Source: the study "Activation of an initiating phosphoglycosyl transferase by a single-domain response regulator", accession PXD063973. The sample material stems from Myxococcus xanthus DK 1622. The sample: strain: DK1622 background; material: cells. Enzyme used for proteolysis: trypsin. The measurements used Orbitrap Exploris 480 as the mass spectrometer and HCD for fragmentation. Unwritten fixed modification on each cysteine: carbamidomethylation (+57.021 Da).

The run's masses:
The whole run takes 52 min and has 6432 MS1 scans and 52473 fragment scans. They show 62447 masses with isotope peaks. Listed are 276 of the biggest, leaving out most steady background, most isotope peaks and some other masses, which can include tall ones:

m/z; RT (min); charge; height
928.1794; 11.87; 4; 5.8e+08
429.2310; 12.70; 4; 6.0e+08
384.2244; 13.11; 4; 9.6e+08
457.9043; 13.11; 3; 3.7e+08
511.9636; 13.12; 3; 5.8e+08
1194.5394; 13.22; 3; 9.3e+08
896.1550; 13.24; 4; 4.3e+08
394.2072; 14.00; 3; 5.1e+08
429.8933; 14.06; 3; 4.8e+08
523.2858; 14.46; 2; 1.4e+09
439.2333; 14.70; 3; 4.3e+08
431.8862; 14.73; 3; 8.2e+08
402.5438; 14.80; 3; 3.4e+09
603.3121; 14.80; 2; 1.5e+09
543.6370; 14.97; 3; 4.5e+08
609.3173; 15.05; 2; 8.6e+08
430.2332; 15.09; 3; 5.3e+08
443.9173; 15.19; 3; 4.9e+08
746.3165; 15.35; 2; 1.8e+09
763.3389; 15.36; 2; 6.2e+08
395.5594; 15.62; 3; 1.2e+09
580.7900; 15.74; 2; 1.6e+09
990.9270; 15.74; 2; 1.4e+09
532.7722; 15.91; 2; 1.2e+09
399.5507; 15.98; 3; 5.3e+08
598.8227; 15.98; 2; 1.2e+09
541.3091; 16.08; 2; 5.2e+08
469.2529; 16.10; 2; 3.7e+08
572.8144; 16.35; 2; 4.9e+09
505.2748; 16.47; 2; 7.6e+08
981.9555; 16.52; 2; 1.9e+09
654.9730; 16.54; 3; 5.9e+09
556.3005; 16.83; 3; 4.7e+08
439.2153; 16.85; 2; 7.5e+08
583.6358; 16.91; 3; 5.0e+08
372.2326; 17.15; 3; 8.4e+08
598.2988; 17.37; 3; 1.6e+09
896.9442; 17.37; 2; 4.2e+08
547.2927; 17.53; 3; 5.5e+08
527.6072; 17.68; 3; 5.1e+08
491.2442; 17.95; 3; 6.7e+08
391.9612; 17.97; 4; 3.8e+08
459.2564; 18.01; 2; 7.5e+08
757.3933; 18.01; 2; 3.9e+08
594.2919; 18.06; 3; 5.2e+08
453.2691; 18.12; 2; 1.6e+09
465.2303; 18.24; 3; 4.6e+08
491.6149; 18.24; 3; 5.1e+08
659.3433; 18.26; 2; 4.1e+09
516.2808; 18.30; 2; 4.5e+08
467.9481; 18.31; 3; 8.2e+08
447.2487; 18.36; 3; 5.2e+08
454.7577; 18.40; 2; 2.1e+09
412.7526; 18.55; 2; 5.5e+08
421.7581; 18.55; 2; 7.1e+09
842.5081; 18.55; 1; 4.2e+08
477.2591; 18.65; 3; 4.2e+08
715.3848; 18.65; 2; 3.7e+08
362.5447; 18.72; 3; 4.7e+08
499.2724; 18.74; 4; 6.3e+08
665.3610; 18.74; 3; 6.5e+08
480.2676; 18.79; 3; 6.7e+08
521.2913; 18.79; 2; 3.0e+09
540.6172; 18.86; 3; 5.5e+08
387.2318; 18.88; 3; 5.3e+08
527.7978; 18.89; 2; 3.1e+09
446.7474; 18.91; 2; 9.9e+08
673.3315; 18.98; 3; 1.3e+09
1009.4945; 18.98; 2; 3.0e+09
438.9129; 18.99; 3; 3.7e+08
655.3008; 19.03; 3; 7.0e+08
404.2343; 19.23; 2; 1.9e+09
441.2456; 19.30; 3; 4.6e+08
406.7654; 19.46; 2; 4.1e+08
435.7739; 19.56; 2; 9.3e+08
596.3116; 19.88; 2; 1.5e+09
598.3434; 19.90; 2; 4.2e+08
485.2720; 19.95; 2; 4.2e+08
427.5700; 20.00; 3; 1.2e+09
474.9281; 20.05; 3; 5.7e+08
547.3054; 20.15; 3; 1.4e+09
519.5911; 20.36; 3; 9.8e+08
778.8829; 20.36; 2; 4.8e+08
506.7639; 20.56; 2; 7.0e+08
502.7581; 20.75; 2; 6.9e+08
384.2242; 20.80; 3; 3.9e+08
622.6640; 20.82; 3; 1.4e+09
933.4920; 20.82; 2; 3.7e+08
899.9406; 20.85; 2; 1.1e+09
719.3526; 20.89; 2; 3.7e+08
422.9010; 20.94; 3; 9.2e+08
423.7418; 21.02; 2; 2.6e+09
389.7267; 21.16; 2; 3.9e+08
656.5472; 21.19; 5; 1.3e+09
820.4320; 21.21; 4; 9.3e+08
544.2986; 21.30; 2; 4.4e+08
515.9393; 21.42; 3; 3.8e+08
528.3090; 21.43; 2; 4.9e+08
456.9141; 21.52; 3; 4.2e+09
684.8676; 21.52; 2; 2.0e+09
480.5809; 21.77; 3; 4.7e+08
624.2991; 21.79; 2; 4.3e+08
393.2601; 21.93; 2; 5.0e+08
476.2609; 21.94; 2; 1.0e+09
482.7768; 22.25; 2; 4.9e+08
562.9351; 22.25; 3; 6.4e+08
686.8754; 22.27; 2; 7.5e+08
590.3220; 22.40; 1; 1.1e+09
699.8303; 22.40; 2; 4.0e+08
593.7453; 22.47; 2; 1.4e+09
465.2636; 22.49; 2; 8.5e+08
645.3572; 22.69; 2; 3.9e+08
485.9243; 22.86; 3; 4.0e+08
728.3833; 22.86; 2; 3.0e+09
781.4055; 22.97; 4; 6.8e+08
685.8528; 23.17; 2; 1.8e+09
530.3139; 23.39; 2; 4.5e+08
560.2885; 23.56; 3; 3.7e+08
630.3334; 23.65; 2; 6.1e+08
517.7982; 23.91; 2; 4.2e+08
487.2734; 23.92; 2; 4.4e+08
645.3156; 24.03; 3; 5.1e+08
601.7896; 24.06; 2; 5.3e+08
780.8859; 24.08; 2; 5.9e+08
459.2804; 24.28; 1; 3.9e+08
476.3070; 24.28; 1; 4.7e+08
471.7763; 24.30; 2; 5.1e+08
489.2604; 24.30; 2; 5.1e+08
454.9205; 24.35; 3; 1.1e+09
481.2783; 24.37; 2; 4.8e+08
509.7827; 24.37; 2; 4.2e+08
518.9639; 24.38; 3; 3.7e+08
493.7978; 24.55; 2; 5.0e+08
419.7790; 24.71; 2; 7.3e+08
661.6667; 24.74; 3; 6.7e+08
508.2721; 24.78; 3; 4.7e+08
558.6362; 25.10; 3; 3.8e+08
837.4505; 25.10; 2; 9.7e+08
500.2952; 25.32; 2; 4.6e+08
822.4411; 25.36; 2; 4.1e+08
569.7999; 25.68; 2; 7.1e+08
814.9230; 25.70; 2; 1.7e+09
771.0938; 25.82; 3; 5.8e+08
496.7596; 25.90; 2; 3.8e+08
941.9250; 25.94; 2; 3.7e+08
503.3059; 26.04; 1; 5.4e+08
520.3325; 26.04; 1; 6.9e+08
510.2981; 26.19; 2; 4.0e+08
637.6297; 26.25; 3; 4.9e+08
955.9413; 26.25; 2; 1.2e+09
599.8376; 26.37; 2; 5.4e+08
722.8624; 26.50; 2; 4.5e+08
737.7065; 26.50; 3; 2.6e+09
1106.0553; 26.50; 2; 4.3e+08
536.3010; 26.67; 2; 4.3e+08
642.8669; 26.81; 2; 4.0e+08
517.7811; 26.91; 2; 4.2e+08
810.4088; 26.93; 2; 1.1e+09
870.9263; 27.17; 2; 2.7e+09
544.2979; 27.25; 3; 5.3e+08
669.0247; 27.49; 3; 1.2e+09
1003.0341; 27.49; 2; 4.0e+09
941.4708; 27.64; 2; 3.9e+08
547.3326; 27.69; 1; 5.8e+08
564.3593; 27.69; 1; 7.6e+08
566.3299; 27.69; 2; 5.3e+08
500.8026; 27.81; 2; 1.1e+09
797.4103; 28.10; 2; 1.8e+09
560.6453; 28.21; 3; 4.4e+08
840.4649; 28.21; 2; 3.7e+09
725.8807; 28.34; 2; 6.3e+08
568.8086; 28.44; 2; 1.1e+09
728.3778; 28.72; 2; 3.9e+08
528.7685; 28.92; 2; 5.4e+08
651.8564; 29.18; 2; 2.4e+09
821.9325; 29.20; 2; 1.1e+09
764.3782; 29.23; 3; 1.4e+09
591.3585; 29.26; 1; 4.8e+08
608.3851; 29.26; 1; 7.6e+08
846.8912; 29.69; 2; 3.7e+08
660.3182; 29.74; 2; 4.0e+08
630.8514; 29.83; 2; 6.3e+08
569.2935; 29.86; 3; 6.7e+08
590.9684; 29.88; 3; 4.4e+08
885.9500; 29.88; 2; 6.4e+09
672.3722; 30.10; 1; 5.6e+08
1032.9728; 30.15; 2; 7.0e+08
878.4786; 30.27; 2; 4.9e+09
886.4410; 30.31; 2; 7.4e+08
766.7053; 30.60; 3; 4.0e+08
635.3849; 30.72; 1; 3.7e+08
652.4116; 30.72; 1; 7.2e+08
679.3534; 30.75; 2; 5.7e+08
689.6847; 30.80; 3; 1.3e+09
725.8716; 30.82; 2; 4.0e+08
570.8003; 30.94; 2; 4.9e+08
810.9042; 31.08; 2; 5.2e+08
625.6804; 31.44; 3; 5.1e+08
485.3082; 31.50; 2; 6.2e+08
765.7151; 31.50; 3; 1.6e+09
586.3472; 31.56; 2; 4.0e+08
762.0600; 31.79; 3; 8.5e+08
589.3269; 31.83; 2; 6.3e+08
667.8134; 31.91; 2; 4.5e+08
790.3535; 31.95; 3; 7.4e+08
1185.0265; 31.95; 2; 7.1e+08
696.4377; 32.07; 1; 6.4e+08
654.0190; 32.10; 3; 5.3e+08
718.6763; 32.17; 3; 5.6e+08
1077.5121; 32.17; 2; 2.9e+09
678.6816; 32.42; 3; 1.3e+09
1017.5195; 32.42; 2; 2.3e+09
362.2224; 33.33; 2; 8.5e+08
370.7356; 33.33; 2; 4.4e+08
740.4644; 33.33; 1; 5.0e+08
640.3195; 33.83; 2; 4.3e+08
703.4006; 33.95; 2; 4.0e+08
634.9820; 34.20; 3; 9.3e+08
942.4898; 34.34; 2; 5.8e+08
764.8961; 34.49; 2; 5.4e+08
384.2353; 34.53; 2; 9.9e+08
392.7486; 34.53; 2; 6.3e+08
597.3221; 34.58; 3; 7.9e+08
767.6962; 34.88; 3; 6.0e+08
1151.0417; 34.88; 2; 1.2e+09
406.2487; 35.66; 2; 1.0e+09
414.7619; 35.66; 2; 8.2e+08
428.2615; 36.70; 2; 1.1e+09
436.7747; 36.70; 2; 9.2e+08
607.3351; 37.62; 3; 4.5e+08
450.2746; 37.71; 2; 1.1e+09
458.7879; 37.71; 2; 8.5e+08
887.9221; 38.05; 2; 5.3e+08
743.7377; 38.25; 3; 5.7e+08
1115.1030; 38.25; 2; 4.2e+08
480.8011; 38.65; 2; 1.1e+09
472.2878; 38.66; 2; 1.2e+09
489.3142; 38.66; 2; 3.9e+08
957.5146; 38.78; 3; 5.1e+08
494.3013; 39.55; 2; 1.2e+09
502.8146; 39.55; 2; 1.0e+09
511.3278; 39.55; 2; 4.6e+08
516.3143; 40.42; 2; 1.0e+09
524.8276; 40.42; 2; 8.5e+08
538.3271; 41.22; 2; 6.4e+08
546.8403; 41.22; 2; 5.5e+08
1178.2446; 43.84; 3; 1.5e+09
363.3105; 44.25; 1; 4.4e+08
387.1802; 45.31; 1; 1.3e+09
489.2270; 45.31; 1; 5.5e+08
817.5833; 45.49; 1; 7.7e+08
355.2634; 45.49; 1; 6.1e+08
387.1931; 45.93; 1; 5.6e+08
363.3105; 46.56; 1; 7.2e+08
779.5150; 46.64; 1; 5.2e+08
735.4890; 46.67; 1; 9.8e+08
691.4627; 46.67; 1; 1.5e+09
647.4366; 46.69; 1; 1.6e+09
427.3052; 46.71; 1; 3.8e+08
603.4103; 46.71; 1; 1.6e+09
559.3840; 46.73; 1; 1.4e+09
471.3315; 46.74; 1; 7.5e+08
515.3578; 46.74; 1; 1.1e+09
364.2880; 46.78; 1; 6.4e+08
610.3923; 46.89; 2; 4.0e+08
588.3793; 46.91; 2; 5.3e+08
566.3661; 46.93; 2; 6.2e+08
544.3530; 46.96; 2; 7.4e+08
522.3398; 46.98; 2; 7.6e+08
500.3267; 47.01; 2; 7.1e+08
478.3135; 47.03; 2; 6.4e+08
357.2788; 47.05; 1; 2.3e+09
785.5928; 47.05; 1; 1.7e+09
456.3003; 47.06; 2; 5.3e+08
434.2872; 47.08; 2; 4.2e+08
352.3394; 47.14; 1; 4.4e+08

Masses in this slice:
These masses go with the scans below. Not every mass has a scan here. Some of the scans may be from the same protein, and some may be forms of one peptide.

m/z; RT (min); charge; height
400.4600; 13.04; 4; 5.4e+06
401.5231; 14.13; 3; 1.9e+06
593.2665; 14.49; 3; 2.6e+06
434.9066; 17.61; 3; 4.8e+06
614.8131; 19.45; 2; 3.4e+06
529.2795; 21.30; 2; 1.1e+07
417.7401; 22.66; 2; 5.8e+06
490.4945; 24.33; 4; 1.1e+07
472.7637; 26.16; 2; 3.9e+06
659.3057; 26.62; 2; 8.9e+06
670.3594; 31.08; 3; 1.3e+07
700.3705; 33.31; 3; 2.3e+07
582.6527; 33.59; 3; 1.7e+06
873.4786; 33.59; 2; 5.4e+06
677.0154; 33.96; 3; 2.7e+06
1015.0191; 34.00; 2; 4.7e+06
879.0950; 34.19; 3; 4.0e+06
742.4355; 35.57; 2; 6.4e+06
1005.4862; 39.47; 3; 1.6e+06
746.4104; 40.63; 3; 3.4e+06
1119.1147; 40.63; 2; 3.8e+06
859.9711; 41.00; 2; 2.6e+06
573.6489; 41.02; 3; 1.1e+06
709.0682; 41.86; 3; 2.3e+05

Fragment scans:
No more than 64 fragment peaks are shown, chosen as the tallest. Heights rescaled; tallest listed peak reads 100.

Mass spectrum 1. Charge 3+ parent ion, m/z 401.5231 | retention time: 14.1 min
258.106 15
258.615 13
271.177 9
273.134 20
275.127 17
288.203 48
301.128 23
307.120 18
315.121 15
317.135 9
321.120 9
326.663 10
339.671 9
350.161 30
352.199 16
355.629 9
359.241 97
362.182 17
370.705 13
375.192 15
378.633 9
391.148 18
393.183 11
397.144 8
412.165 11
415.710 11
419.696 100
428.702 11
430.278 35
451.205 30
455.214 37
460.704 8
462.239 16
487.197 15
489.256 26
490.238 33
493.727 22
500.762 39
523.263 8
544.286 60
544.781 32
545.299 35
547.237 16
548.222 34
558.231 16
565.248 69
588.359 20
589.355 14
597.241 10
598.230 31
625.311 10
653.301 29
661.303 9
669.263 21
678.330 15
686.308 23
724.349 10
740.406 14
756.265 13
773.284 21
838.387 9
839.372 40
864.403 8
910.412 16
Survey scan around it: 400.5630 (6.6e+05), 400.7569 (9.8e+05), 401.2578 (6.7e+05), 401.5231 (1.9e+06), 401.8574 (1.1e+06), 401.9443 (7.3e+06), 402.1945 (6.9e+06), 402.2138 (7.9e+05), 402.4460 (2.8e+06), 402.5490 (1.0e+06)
Likeliest peptide: GDHSFNDAALR
Certainty: very high, 99%
Other candidates: none
Annotation: 271.177 y2-NH3, 288.203 y2, 321.120 b6-NH3 2+, 359.241 y3, 378.633 b7-NH3 2+, 397.144 b4, 430.278 y4, 545.299 y5, 756.265 b7-NH3, 773.284 b7

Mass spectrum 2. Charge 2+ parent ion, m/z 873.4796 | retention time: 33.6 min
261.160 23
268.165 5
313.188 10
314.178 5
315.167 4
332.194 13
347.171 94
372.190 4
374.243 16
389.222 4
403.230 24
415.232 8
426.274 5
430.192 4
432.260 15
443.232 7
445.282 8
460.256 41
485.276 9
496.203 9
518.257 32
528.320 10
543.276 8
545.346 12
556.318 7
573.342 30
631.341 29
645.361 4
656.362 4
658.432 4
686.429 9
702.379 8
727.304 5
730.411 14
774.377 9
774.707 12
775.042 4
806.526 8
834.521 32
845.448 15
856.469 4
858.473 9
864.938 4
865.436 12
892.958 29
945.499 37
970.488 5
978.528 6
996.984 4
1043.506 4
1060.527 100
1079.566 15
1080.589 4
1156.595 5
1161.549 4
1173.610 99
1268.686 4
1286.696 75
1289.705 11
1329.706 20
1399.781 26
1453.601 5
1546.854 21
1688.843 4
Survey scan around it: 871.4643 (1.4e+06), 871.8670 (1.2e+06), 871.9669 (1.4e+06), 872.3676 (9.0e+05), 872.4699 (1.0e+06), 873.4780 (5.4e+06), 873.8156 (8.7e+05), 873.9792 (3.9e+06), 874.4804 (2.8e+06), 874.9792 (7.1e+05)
Likeliest peptide: AQFLLIDSQVLDAQGK
Certainty: high, 90%
Other candidates: none
Annotation: 261.160 int. FL, 315.167 y3-NH3, 332.194 y3, 347.171 b3, 374.243 int. FLL, 403.230 y4, 430.192 int. DSQV, 432.260 a4, 443.232 b4-NH3, 460.256 b4, 518.257 y5, 545.346 a5, 556.318 b5-NH3, 573.342 b5, 631.341 y6, 658.432 a6, 686.429 b6, 730.411 y7, 858.473 y8, 945.499 y9, 1043.506 y10-NH3, 1060.527 y10, 1156.595 y11-NH3, 1173.610 y11, 1268.686 y12-H2O, 1286.696 y12, 1399.781 y13, 1546.854 y14

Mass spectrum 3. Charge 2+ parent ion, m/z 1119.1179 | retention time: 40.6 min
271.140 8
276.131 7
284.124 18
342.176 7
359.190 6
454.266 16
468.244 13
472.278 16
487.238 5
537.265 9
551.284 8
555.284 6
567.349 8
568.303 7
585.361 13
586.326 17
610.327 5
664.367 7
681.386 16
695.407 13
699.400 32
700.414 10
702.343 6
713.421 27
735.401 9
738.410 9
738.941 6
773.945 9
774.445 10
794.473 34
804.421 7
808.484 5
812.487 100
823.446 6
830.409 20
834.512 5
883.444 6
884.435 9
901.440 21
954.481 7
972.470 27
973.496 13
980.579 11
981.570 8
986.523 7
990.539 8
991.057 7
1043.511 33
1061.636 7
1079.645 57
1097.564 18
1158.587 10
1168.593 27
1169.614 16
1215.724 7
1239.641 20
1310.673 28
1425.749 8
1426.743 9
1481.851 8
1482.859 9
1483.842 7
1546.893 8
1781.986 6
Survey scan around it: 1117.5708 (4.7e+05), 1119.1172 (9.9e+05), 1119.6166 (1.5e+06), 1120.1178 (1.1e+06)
Likeliest peptide: IISGTIQVPAVPADLASFQAAAP
Certainty: high, 90%
Other candidates: none
Annotation: 271.140 int. QAA, 284.124 int. PAD, 342.176 int. QAAA, 454.266 b5-H2O, 468.244 int. PADLA, 472.278 b5, 551.284 int. PAVPAD, 567.349 b6-H2O, 585.361 b6, 695.407 b7-H2O, 713.421 b7, 794.473 b8-H2O, 812.487 b8, 972.470 y10-H2O, 980.579 b10, 1043.511 y11-H2O, 1061.636 b11-H2O, 1079.645 b11, 1158.587 y12, 1239.641 y13-H2O, 1310.673 y14-H2O, 1425.749 y15, 1426.743 y15 M+1, 1546.893 b16

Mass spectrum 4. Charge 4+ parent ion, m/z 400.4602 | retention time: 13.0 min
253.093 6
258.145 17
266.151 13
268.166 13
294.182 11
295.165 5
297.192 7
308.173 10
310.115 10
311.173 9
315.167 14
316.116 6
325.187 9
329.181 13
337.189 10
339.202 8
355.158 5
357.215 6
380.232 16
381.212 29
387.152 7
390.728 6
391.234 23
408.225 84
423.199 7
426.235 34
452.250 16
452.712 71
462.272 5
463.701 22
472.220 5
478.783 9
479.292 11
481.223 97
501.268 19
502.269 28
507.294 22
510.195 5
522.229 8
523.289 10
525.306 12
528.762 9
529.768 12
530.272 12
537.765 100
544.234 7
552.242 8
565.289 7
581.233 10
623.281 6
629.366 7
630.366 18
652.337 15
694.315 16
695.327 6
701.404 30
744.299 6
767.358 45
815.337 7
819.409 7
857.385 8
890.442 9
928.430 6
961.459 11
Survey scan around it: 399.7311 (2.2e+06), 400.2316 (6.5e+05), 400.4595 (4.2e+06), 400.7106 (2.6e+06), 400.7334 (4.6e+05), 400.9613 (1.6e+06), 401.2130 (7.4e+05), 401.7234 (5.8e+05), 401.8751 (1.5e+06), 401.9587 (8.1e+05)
Likeliest peptide: QSLPPHLTSDAASFK
Certainty: high, 90%
Other candidates: none
Annotation: 294.182 y2, 311.173 b3-H2O, 329.181 b3, 381.212 y3, 408.225 b4-H2O, 426.235 b4, 452.250 y4, 523.289 b5, 529.768 b10-H2O 2+, 530.272 b10-H2O 2+ M+1, 565.289 b11-H2O 2+

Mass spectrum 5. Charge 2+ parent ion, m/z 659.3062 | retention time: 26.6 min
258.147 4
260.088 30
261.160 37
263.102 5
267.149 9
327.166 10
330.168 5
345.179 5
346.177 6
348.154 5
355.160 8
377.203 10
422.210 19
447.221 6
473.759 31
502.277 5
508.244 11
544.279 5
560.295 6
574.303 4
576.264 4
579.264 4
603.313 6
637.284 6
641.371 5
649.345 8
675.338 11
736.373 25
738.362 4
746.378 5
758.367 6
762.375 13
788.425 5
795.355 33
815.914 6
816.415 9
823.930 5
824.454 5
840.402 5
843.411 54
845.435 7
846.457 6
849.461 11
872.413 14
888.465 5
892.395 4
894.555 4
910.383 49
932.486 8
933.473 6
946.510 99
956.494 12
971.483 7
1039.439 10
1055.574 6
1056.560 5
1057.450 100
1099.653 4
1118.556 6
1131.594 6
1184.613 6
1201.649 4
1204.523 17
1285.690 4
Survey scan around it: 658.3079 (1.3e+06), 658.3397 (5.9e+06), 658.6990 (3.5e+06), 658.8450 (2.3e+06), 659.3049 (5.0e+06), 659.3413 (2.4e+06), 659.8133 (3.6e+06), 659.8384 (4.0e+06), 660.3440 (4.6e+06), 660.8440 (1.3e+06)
Likeliest peptide: LFFDGTEMTEK
Certainty: very high, 99%
Other candidates: none
Annotation: 258.147 y2-H2O, 261.160 b2, 377.203 y3, 508.244 y4, 637.284 y5, 795.355 y7, 910.383 y8, 1039.439 y9-H2O, 1057.450 y9, 1204.523 y10
Probable second peptide in the scan: DGSLPLSFAQQR, charge 2, m/z 659.84; its peaks: 260.088 b3, 502.277 y4, 649.345 y5, 736.373 y6, 849.461 y7, 946.510 y8

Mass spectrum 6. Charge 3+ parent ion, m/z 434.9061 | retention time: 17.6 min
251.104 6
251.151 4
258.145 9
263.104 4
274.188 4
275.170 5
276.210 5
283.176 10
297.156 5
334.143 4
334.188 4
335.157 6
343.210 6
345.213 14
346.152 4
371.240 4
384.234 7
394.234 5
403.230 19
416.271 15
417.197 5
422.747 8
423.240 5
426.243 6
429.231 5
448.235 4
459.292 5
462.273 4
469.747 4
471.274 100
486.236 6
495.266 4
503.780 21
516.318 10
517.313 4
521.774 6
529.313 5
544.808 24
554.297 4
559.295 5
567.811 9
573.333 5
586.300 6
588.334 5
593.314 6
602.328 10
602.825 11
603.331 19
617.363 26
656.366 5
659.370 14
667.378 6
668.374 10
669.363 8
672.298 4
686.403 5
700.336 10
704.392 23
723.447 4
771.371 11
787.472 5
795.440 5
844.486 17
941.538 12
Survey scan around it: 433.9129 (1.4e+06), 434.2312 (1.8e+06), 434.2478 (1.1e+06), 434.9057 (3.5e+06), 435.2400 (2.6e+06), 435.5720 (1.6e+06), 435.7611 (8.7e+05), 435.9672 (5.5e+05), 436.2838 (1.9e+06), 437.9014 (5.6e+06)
Likeliest peptide: VDFPGKAEALQK
Certainty: very high, 99%
Other candidates: none
Annotation: 258.145 y2-NH3, 275.170 y2, 283.176 int. PGK, 394.234 y7 2+, 422.747 y8 2+, 429.231 precursor-NH3 3+, 459.292 y4, 462.273 y9-H2O 2+, 471.274 y9 2+, 544.808 y10 2+, 588.334 y5, 593.314 y11-H2O 2+, 602.328 y11 2+, 602.825 y11 2+ M+1, 659.370 y6, 787.472 y7, 844.486 y8, 941.538 y9

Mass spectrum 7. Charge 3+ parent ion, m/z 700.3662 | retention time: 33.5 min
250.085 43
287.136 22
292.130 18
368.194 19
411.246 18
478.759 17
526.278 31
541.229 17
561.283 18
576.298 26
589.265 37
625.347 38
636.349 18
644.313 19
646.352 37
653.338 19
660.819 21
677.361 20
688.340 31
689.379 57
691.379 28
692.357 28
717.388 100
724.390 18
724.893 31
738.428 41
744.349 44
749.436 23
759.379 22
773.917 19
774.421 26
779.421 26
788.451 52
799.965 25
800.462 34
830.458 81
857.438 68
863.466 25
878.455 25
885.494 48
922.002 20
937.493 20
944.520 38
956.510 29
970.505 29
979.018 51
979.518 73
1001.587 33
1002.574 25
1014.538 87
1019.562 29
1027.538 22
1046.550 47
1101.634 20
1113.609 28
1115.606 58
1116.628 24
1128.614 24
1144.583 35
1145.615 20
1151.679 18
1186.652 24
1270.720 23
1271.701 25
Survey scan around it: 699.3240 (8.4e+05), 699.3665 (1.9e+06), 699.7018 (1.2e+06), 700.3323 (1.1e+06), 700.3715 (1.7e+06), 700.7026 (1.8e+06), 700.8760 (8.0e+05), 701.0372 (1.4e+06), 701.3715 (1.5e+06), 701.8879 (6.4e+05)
Likeliest peptide: AAN[Deamidated]GGETVQGLVNVVLDKEGK
Certainty: moderate, 70%
Other candidates: none
Annotation: 576.298 y5, 689.379 y6, 691.379 y13-NH3 2+, 749.436 y14 2+, 788.451 y7, 799.965 y15 2+, 800.462 y15 2+ M+1, 970.505 y19-NH3 2+, 979.018 y19 2+, 979.518 y19 2+ M+1, 1014.538 y20 2+, 1270.720 y12

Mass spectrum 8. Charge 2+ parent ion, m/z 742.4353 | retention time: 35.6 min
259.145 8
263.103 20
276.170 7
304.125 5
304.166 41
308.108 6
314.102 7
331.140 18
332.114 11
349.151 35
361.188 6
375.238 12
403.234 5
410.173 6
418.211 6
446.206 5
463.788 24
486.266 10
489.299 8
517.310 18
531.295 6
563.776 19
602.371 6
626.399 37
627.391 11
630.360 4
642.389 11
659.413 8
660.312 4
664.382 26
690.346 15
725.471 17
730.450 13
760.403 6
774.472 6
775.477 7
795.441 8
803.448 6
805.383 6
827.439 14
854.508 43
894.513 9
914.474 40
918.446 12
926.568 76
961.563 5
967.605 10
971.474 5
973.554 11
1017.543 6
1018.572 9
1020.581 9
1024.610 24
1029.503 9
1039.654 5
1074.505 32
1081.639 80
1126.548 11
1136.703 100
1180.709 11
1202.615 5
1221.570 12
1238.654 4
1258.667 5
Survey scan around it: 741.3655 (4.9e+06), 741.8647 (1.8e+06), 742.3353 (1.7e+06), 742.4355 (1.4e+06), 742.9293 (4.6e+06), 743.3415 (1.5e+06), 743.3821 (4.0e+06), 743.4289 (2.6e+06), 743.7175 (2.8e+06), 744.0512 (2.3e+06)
Likeliest peptide: VGFVGGIEVPLIQR
Certainty: very high, 99%
Other candidates: none
Annotation: 276.170 a3, 304.166 b3, 361.188 int. GFVG, 375.238 a4, 403.234 b4, 602.371 a7, 626.399 y5, 630.360 b7, 664.382 y12 2+, 725.471 y6, 854.508 y7, 967.605 y8, 1024.610 y9, 1081.639 y10, 1180.709 y11
Probable second peptide in the scan: DFFCSYFGATLR, charge 2, m/z 742.34; its peaks: 263.103 b2, 410.173 b3, 517.310 y5, 827.439 y7, 914.474 y8, 1074.505 y9, 1221.570 y10

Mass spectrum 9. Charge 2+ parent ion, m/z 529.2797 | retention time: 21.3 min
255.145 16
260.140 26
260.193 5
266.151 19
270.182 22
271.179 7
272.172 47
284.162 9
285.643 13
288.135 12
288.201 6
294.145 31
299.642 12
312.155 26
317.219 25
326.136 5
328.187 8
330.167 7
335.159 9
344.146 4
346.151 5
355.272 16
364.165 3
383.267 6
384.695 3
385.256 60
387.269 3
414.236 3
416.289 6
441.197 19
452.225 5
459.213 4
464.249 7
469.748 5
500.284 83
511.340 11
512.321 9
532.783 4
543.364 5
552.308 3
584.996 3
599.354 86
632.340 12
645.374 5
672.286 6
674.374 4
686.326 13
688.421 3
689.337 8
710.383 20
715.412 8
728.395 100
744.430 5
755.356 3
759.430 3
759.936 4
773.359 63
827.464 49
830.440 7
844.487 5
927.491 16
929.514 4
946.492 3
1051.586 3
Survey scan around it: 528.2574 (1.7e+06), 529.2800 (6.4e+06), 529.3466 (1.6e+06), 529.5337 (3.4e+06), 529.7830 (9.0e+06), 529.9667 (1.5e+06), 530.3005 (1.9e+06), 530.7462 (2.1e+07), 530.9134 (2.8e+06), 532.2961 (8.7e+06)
Likeliest peptide: ETVEVDLPR
Certainty: very high, 99%
Other candidates: none
Annotation: 255.145 y2-NH3, 272.172 y2, 312.155 b3-H2O, 326.136 int. EVD-H2O, 328.187 int. VEV, 330.167 b3, 344.146 int. EVD, 385.256 y3, 414.236 y7 2+, 441.197 b4-H2O, 459.213 b4, 500.284 y4, 599.354 y5, 710.383 y6-H2O, 728.395 y6, 827.464 y7
Probable second peptide in the scan: HPEPHAVLGIHPDGDGVVIR, charge 4, m/z 529.53; its peaks: 288.201 y2, 364.165 b3, 543.364 y5, 715.412 y7, 830.440 y8, 927.491 y9

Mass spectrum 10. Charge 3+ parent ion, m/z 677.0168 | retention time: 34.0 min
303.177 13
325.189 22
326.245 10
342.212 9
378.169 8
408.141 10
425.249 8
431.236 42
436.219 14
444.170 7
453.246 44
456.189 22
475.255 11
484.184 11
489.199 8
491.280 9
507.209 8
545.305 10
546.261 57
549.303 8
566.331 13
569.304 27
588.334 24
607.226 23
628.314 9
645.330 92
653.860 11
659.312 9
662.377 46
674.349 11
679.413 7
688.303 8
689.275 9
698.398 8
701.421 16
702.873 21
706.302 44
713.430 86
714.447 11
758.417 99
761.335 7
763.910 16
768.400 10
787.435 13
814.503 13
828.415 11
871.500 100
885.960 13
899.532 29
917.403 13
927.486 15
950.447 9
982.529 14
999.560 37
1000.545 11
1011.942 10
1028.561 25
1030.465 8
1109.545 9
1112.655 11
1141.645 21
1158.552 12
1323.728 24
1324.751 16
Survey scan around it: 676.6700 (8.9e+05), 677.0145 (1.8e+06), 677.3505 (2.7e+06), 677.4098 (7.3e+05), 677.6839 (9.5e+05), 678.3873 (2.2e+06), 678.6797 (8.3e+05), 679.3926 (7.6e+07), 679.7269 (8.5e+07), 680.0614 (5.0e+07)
Likeliest peptide: AQEDYVPNLQLLVDQGAR
Certainty: very high, 99%
Other candidates: none
Annotation: 303.177 y3, 325.189 int. PNL, 326.245 int. LLV, 378.169 int. DYV, 408.141 int. EDY, 431.236 y4, 444.170 b4, 453.246 int. PNLQ, 491.280 y9-H2O 2+, 507.209 int. EDYV, 546.261 y5, 566.331 int. PNLQL, 607.226 b5, 628.314 y6-NH3, 645.330 y6, 653.860 y12-NH3 2+, 662.377 y12 2+, 679.413 int. PNLQLL, 688.303 b6-H2O, 689.275 b6-NH3, 706.302 b6, 758.417 y7, 871.500 y8, 917.403 b8, 982.529 y9-NH3, 999.560 y9, 1030.465 b9, 1112.655 y10, 1158.552 b10, 1323.728 y12

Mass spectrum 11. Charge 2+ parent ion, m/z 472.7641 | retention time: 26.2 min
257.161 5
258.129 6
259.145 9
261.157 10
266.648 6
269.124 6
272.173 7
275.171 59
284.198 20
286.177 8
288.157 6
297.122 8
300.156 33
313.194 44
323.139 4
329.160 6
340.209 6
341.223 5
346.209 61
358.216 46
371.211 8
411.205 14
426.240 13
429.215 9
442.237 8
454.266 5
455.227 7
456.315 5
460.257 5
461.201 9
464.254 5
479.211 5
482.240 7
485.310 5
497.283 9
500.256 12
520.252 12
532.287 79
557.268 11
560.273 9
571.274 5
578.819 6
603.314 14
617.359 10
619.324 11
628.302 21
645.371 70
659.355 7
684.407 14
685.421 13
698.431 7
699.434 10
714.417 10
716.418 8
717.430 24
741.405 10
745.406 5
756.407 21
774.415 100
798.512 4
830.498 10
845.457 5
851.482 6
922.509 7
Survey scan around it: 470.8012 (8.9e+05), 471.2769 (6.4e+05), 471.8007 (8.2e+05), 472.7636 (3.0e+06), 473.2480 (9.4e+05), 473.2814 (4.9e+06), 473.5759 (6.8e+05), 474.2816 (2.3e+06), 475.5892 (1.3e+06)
Likeliest peptide: GLELWAAGK
Certainty: very high, 99%
Other candidates: none
Annotation: 257.161 y3-H2O, 266.648 y5 2+, 275.171 y3, 300.156 b3, 329.160 int. WAA, 346.209 y4, 371.211 int. LWA, 411.205 int. ELW-H2O, 429.215 int. ELW, 464.254 precursor-NH3 2+, 532.287 y5, 645.371 y6, 756.407 y7-H2O, 774.415 y7

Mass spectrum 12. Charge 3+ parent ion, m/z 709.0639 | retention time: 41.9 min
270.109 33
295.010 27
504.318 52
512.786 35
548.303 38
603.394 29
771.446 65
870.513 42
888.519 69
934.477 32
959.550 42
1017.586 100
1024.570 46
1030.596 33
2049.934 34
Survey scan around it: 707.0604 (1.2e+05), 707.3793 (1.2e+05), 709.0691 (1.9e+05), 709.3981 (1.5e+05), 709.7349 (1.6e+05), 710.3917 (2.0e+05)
Likeliest peptide: APALVLTSEAAAAAGIDVPFLK
Certainty: high, 90%
Other candidates: none
Annotation: 504.318 y4, 603.394 y5, 870.513 y8-H2O, 888.519 y8, 959.550 y9, 1024.570 b11, 1030.596 y10

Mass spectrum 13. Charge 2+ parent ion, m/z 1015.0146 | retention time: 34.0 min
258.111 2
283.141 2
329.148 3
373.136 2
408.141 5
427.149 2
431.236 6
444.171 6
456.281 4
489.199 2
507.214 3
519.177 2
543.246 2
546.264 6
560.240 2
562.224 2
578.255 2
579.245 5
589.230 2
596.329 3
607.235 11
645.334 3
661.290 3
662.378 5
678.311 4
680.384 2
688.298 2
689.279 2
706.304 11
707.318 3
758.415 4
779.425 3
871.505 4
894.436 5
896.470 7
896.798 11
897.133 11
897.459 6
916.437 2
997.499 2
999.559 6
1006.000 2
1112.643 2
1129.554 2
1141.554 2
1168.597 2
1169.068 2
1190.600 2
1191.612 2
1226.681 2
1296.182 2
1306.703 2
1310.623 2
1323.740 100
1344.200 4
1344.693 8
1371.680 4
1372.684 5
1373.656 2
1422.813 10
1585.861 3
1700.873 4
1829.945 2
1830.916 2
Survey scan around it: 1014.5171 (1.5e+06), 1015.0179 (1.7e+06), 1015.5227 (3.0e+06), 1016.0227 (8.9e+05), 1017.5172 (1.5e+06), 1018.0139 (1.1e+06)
Same neutral mass as scan 10, at another charge and at about the same time. The peaks in common include scan 10's y5, y6, y7, y8, y9, y10, y12 and y12 2+.
Likeliest peptide: AQEDYVPNLQLLVDQGAR
Certainty: high, 90%
Other candidates: none
Annotation: 329.148 b3, 373.136 int. QED, 408.141 int. EDY, 427.149 b4-NH3, 431.236 y4, 444.171 b4, 546.264 y5, 579.245 a5, 589.230 b5-H2O, 607.235 b5, 645.334 y6, 662.378 y12 2+, 678.311 a6, 688.298 b6-H2O, 689.279 b6-NH3, 706.304 b6, 758.415 y7, 871.505 y8, 999.559 y9, 1006.000 precursor-H2O 2+, 1112.643 y10, 1226.681 y11, 1306.703 y12-NH3, 1323.740 y12, 1422.813 y13, 1585.861 y14, 1700.873 y15, 1829.945 y16

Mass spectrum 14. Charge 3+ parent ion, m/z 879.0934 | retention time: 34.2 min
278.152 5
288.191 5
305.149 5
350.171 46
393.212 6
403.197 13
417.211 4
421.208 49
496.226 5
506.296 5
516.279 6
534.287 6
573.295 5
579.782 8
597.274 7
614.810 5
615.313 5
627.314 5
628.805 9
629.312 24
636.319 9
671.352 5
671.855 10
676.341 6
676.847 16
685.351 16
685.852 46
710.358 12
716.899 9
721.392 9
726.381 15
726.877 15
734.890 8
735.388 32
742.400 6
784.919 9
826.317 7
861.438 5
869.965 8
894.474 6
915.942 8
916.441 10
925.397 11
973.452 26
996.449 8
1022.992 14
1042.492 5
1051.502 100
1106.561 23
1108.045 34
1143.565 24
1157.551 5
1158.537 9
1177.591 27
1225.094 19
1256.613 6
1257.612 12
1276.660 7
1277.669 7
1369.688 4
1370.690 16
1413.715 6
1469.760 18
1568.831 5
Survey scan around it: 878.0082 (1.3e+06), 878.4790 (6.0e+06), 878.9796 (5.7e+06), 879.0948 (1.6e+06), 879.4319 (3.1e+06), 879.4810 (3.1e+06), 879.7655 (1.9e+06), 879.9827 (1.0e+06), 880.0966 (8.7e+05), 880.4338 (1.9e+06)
Likeliest peptide: SVYAIGVDSDQSHVAPDAILTSMMK
Certainty: very high, 99%
Other candidates: none
Annotation: 278.152 y2, 350.171 b3, 393.212 a4, 403.197 b4-H2O, 421.208 b4, 496.226 y4, 506.296 a5, 516.279 b5-H2O, 534.287 b5, 573.295 b6-H2O, 597.274 y5, 710.358 y6, 894.474 y8, 915.942 y17 2+, 916.441 y17 2+ M+1, 973.452 y18 2+, 1022.992 y19 2+, 1042.492 y20-H2O 2+, 1051.502 y20 2+, 1106.561 y10, 1108.045 y21 2+, 1143.565 y22 2+, 1177.591 y11, 1225.094 y23 2+, 1276.660 y12, 1277.669 y12 M+1, 1413.715 y13
Probable second peptide in the scan: VKEAQSVNEGDVLVVLG, charge 2, m/z 878.48; its peaks: 288.191 y3, 1157.551 b11, 1256.613 b12, 1369.688 b13

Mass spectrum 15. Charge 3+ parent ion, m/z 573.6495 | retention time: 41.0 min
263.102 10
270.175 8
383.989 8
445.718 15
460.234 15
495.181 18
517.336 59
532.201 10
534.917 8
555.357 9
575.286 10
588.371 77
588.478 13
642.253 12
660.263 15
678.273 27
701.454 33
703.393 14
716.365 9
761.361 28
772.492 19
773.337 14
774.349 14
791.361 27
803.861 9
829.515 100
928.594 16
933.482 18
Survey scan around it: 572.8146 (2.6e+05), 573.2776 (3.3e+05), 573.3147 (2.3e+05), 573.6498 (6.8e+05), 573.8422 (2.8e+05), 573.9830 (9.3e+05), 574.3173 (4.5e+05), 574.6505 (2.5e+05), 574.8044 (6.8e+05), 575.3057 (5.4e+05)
Likeliest peptide: EQEGSFLVGALAGLVTK
Certainty: high, 90%
Other candidates: none
Annotation: 517.336 y5, 588.371 y6, 660.263 b6-H2O, 678.273 b6, 701.454 y7, 772.492 y8, 791.361 b7, 829.515 y9

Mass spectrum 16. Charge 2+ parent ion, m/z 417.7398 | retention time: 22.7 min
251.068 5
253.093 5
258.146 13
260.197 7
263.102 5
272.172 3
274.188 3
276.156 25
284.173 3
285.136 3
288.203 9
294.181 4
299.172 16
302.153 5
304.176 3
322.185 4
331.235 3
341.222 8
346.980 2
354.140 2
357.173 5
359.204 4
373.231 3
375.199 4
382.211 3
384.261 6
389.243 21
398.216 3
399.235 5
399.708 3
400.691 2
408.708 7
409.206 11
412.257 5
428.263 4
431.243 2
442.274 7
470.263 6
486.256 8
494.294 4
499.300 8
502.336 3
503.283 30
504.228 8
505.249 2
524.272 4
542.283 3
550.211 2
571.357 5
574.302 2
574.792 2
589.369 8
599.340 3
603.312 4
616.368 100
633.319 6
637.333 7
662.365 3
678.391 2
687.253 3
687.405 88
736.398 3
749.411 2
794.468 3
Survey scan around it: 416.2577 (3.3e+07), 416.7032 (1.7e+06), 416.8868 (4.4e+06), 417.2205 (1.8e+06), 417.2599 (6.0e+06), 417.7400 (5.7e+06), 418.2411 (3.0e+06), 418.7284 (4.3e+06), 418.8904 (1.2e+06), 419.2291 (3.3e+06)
Likeliest peptide: FALNIEK
Certainty: very high, 99%
Other candidates: none
Annotation: 258.146 y2-H2O, 276.156 y2, 299.172 int. ALN, 341.222 int. LNI, 389.243 y3, 412.257 int. ALNI, 470.263 int. LNIE, 486.256 y4-NH3, 503.283 y4, 599.340 y5-NH3, 616.368 y5, 687.405 y6

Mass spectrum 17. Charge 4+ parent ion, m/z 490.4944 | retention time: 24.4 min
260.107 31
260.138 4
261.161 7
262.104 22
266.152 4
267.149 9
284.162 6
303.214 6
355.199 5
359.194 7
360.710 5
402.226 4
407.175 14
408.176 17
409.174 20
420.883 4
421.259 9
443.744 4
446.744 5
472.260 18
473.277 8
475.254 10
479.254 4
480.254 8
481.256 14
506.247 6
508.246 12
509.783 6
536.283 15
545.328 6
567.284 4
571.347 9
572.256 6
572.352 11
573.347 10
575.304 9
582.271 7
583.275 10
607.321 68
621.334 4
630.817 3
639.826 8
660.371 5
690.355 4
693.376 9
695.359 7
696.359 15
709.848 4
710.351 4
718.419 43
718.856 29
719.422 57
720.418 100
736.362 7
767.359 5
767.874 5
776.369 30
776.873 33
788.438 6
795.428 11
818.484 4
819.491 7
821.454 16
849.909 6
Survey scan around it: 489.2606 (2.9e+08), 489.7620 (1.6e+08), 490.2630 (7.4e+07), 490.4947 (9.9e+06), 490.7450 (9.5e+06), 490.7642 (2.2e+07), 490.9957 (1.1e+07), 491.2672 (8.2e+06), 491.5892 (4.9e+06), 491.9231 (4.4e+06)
Likeliest peptide: LFFDGTEMTEKDLEKR
Certainty: high, 90%
Other candidates: none
Annotation: 261.161 b2, 303.214 y2, 509.783 y8 2+, 575.304 y9 2+, 630.817 y10-H2O 2+, 639.826 y10 2+, 660.371 y5, 690.355 y11 2+, 709.848 y12-H2O 2+, 710.351 y12-NH3 2+, 718.856 y12 2+, 767.359 y13-H2O 2+, 776.369 y13 2+, 776.873 y13 2+ M+1, 849.909 y14 2+
Probable second peptide in the scan: CVFVIDPK, charge 2, m/z 489.26; its peaks: 260.107 b2, 359.194 y3, 407.175 b3, 506.247 b4, 571.347 y5, 718.419 y6

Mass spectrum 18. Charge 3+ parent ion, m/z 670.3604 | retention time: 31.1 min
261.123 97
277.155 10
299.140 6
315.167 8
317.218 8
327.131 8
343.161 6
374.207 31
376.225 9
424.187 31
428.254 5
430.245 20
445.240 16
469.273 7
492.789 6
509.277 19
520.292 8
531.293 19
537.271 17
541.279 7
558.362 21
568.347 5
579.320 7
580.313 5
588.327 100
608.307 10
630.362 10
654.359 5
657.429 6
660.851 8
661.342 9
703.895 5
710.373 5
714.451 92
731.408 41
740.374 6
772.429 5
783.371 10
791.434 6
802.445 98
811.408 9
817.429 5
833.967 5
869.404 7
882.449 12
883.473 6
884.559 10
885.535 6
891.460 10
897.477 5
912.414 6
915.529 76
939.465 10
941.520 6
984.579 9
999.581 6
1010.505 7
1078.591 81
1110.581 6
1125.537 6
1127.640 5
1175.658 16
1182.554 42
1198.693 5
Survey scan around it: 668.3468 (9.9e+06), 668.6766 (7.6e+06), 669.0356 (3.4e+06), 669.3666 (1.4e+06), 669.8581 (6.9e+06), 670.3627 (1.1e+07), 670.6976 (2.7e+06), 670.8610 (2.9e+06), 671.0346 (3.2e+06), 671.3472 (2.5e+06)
Likeliest peptide: GADVLFHAAGADGIGVIQAVK
Certainty: high, 90%
Other candidates: none
Annotation: 315.167 a4, 317.218 y3, 343.161 b4, 428.254 y4-NH3, 558.362 y5, 657.429 y6, 703.895 y15 2+, 714.451 y7, 740.374 b7, 811.408 b8, 833.967 y17 2+, 882.449 b9, 884.559 y9, 939.465 b10, 999.581 y10, 1010.505 b11, 1125.537 b12, 1127.640 y12, 1182.554 b13, 1198.693 y13
Probable second peptide in the scan: YPYLATVTWPK, charge 2, m/z 669.86; its peaks: 261.123 b2, 424.187 b3, 430.245 y3, 531.293 y4, 537.271 b4, 608.307 b5, 630.362 y5, 731.408 y6, 802.445 y7, 915.529 y8, 1078.591 y9

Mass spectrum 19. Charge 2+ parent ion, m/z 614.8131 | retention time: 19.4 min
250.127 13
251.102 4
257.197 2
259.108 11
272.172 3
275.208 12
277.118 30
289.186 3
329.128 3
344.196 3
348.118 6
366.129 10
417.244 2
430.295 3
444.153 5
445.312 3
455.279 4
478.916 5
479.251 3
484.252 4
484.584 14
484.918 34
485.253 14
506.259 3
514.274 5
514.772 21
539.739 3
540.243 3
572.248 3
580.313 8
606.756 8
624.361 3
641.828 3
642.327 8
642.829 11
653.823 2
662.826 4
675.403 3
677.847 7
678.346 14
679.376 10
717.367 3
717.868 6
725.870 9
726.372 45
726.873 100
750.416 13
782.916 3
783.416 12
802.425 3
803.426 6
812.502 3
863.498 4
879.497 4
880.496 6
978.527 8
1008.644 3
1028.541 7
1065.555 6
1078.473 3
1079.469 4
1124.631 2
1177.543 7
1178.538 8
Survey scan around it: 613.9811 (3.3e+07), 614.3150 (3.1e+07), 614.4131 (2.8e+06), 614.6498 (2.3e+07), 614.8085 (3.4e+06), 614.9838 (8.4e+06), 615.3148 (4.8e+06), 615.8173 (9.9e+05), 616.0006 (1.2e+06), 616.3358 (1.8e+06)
Likeliest peptide: YSDLAVYQAAK
Certainty: high, 90%
Other candidates: none
Annotation: 251.102 b2, 289.186 y3, 348.118 b3-H2O, 366.129 b3, 417.244 y4, 580.313 y5, 679.376 y6, 750.416 y7, 863.498 y8, 978.527 y9, 1065.555 y10

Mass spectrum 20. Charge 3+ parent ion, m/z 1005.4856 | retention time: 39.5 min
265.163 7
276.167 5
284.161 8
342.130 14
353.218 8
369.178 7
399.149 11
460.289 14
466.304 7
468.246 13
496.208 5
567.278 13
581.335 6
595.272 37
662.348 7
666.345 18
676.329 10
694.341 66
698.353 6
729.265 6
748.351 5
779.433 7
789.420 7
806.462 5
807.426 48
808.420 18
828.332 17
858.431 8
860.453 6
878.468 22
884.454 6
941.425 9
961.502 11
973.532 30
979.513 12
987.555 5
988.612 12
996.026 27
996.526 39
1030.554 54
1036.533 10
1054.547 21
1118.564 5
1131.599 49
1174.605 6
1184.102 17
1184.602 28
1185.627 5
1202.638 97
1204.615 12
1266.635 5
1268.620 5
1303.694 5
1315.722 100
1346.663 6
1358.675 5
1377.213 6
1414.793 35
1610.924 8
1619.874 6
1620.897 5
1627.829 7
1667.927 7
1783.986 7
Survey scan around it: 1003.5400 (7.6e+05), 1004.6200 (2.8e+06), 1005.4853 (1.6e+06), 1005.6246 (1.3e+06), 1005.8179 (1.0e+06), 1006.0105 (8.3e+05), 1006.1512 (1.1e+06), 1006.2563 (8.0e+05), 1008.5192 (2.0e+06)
Likeliest peptide: DGDSDPAAVLLDVGYESPTVQGPGTAGASVAP via the M+1 peak
Certainty: low, 60%
Other candidates: none
Annotation: 729.265 b8, 828.332 b9, 884.454 y11, 941.425 b10, 1268.620 b13

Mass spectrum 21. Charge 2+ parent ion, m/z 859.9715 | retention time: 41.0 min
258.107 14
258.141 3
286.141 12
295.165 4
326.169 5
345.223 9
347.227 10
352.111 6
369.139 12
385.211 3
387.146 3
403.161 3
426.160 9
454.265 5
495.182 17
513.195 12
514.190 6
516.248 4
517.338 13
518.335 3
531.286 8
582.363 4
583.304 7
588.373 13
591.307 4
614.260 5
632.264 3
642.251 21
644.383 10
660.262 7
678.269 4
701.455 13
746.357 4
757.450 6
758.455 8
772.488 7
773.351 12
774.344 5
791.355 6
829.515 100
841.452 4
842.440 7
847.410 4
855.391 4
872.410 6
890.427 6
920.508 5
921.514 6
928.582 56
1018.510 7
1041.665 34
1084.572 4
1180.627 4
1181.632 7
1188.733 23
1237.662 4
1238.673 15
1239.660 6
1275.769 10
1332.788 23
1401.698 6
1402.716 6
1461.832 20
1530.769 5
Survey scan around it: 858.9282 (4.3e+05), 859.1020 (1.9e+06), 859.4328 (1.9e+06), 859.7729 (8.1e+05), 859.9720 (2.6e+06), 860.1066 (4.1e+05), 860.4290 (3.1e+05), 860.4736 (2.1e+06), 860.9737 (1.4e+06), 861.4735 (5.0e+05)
The same neutral mass as scan 15, at another charge and at about the same time. Recurring here: scan 15's b6, b7, y5, y6, y7, y8 and y9.
Likeliest peptide: EQEGSFLVGALAGLVTK
Certainty: very high, 99%
Other candidates: none
Annotation: 258.107 b2, 347.227 y3, 369.139 b3-H2O, 387.146 b3, 426.160 b4-H2O, 513.195 b5-H2O, 517.338 y5, 588.373 y6, 660.262 b6-H2O, 678.269 b6, 701.455 y7, 772.488 y8, 773.351 b7-H2O, 791.355 b7, 829.515 y9, 872.410 b8-H2O, 890.427 b8, 928.582 y10, 1041.665 y11, 1188.733 y12, 1275.769 y13, 1332.788 y14, 1461.832 y15
Probable second peptide in the scan: AVDVYGEIAQQYGPYYLIADIGR, charge 3, m/z 858.77; its peaks: 286.141 b3, 345.223 y3, 385.211 b4, 531.286 y5, 1180.627 y10, 1237.662 y11

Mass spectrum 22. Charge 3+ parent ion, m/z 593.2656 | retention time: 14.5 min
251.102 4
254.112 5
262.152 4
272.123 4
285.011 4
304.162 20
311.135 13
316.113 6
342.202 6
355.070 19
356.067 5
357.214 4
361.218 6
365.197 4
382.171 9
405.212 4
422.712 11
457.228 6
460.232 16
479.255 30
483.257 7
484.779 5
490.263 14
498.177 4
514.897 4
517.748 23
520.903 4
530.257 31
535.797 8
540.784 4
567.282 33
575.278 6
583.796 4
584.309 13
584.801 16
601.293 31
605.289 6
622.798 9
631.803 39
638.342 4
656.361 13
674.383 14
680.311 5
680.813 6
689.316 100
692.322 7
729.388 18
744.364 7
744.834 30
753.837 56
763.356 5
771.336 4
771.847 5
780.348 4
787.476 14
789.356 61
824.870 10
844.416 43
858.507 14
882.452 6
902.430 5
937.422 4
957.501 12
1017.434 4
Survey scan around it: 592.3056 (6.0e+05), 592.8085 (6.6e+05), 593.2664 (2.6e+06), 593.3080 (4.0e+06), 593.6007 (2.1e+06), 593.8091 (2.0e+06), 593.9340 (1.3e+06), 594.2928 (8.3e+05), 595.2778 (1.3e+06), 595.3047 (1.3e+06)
Likeliest peptide: EAAEDEVDRASDEVSR
Certainty: very high, 99%
Other candidates: none
Annotation: 254.112 b3-H2O, 262.152 y2, 272.123 b3, 316.113 int. AED, 361.218 y3, 460.232 y8 2+, 490.263 y4, 498.177 b5-H2O, 517.748 y9 2+, 567.282 y10 2+, 605.289 y5, 622.798 y11-H2O 2+, 631.803 y11 2+, 680.311 y12-H2O 2+, 680.813 y12-H2O 2+ M+1, 689.316 y12 2+, 692.322 y6, 744.834 y13-H2O 2+, 753.837 y13 2+, 763.356 y7, 780.348 y14-H2O 2+, 789.356 y14 2+, 824.870 y15 2+, 902.430 y8-NH3

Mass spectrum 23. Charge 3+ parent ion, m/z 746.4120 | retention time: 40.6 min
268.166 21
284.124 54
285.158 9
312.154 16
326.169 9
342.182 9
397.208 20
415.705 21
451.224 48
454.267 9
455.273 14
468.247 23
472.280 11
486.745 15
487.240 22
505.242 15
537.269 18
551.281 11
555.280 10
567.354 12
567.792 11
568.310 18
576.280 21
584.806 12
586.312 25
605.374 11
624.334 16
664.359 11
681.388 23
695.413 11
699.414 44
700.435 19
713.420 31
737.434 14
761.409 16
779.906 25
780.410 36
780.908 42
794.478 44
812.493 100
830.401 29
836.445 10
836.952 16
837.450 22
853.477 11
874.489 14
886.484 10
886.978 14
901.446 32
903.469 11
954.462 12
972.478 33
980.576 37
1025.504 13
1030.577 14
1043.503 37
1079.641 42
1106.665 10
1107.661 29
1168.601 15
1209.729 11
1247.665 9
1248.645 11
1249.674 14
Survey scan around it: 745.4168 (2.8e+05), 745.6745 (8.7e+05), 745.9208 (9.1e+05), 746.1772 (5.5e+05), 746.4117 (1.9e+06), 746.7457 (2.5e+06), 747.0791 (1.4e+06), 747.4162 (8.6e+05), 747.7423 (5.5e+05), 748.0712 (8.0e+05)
Same neutral mass as scan 3, in a different charge state and at about the same time. Recurring here: that scan's b5, b7, b8, b10 and b11.
Likeliest peptide: IISGTIQVPAVPADLASFQAAAP
Certainty: low, 60%
Other candidates: none
Annotation: 268.166 int. VPA, 284.124 int. PAD, 397.208 int. PADL, 454.267 b5-H2O, 468.247 int. PADLA, 472.280 b5, 551.281 int. PAVPAD, 555.280 int. PADLAS, 567.354 b6-H2O, 695.413 b7-H2O, 713.420 b7, 794.478 b8-H2O, 812.493 b8, 972.478 y10-H2O, 980.576 b10, 1043.503 y11-H2O, 1079.641 b11

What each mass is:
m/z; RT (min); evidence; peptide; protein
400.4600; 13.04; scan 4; QSLPPHLTSDAASFK; a variant or close relative of Lipoprotein, BMP family (Q1D0H4)
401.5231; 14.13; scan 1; GDHSFNDAALR; Lipoprotein, BMP family (Q1D0H4)
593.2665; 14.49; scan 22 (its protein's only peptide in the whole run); EAAEDEVDRASDEVSR; Lipoprotein (Q1DCP1) (rests on one peptide)
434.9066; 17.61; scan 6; VDFPGKAEALQK; Lipoprotein, BMP family (Q1D0H4)
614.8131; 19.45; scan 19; YSDLAVYQAAK; Lipoprotein, BMP family (Q1D0H4)
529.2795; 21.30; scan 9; ETVEVDLPR; Transport energizing protein, ExbD/TolR family (Q1CYB7)
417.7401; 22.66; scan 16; FALNIEK; Transport energizing protein, ExbD/TolR family (Q1CYB7)
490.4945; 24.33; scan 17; LFFDGTEMTEKDLEKR; Transport energizing protein, ExbD/TolR family (Q1CYB7)
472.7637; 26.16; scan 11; GLELWAAGK; Lipoprotein, BMP family (Q1D0H4)
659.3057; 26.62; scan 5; LFFDGTEMTEK; Transport energizing protein, ExbD/TolR family (Q1CYB7)
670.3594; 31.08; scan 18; GADVLFHAAGADGIGVIQAVK; Lipoprotein, BMP family (Q1D0H4)
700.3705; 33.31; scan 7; AAN[Deamidated]GGETVQGLVNVVLDKEGK (uncertain); Transport energizing protein, ExbD/TolR family (Q1CYB7), if the peptide is right
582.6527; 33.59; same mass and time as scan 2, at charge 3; AQFLLIDSQVLDAQGK; Lipoprotein, BMP family (Q1D0H4)
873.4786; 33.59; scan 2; AQFLLIDSQVLDAQGK; Lipoprotein, BMP family (Q1D0H4)
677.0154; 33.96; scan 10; AQEDYVPNLQLLVDQGAR; Lipoprotein, BMP family (Q1D0H4)
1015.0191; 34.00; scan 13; AQEDYVPNLQLLVDQGAR; Lipoprotein, BMP family (Q1D0H4)
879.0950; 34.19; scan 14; SVYAIGVDSDQSHVAPDAILTSMMK; Lipoprotein, BMP family (Q1D0H4)
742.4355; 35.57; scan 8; VGFVGGIEVPLIQR; Lipoprotein, BMP family (Q1D0H4)
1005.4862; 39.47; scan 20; DGDSDPAAVLLDVGYESPTVQGPGTAGASVAP via the M+1 peak (uncertain); WD domain G-beta repeat protein (Q1DEA5), if the peptide is right
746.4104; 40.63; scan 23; IISGTIQVPAVPADLASFQAAAP (uncertain); Lipoprotein, BMP family (Q1D0H4), if the peptide is right
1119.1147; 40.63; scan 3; IISGTIQVPAVPADLASFQAAAP; Lipoprotein, BMP family (Q1D0H4)
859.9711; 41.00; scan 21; EQEGSFLVGALAGLVTK; Lipoprotein, BMP family (Q1D0H4)
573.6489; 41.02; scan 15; EQEGSFLVGALAGLVTK; Lipoprotein, BMP family (Q1D0H4)
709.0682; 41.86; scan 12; APALVLTSEAAAAAGIDVPFLK; WD domain G-beta repeat protein (Q1DEA5)

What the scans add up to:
- Scans 1, 2, 3, 4, 6, 8, 10, 11, 13, 14, 15, 18, 19 and 21: 12 peptides of Lipoprotein, BMP family (MXAN_5711, Q1D0H4) or of its close relatives. Scan 23 may belong here too.
- Scans 5, 9, 16 and 17: 4 peptides of Transport energizing protein, ExbD/TolR family (MXAN_6484, Q1CYB7). These scans cover residues 41-49, 71-86 and 127-133 of its 144 residues. Scan 7 may belong here too.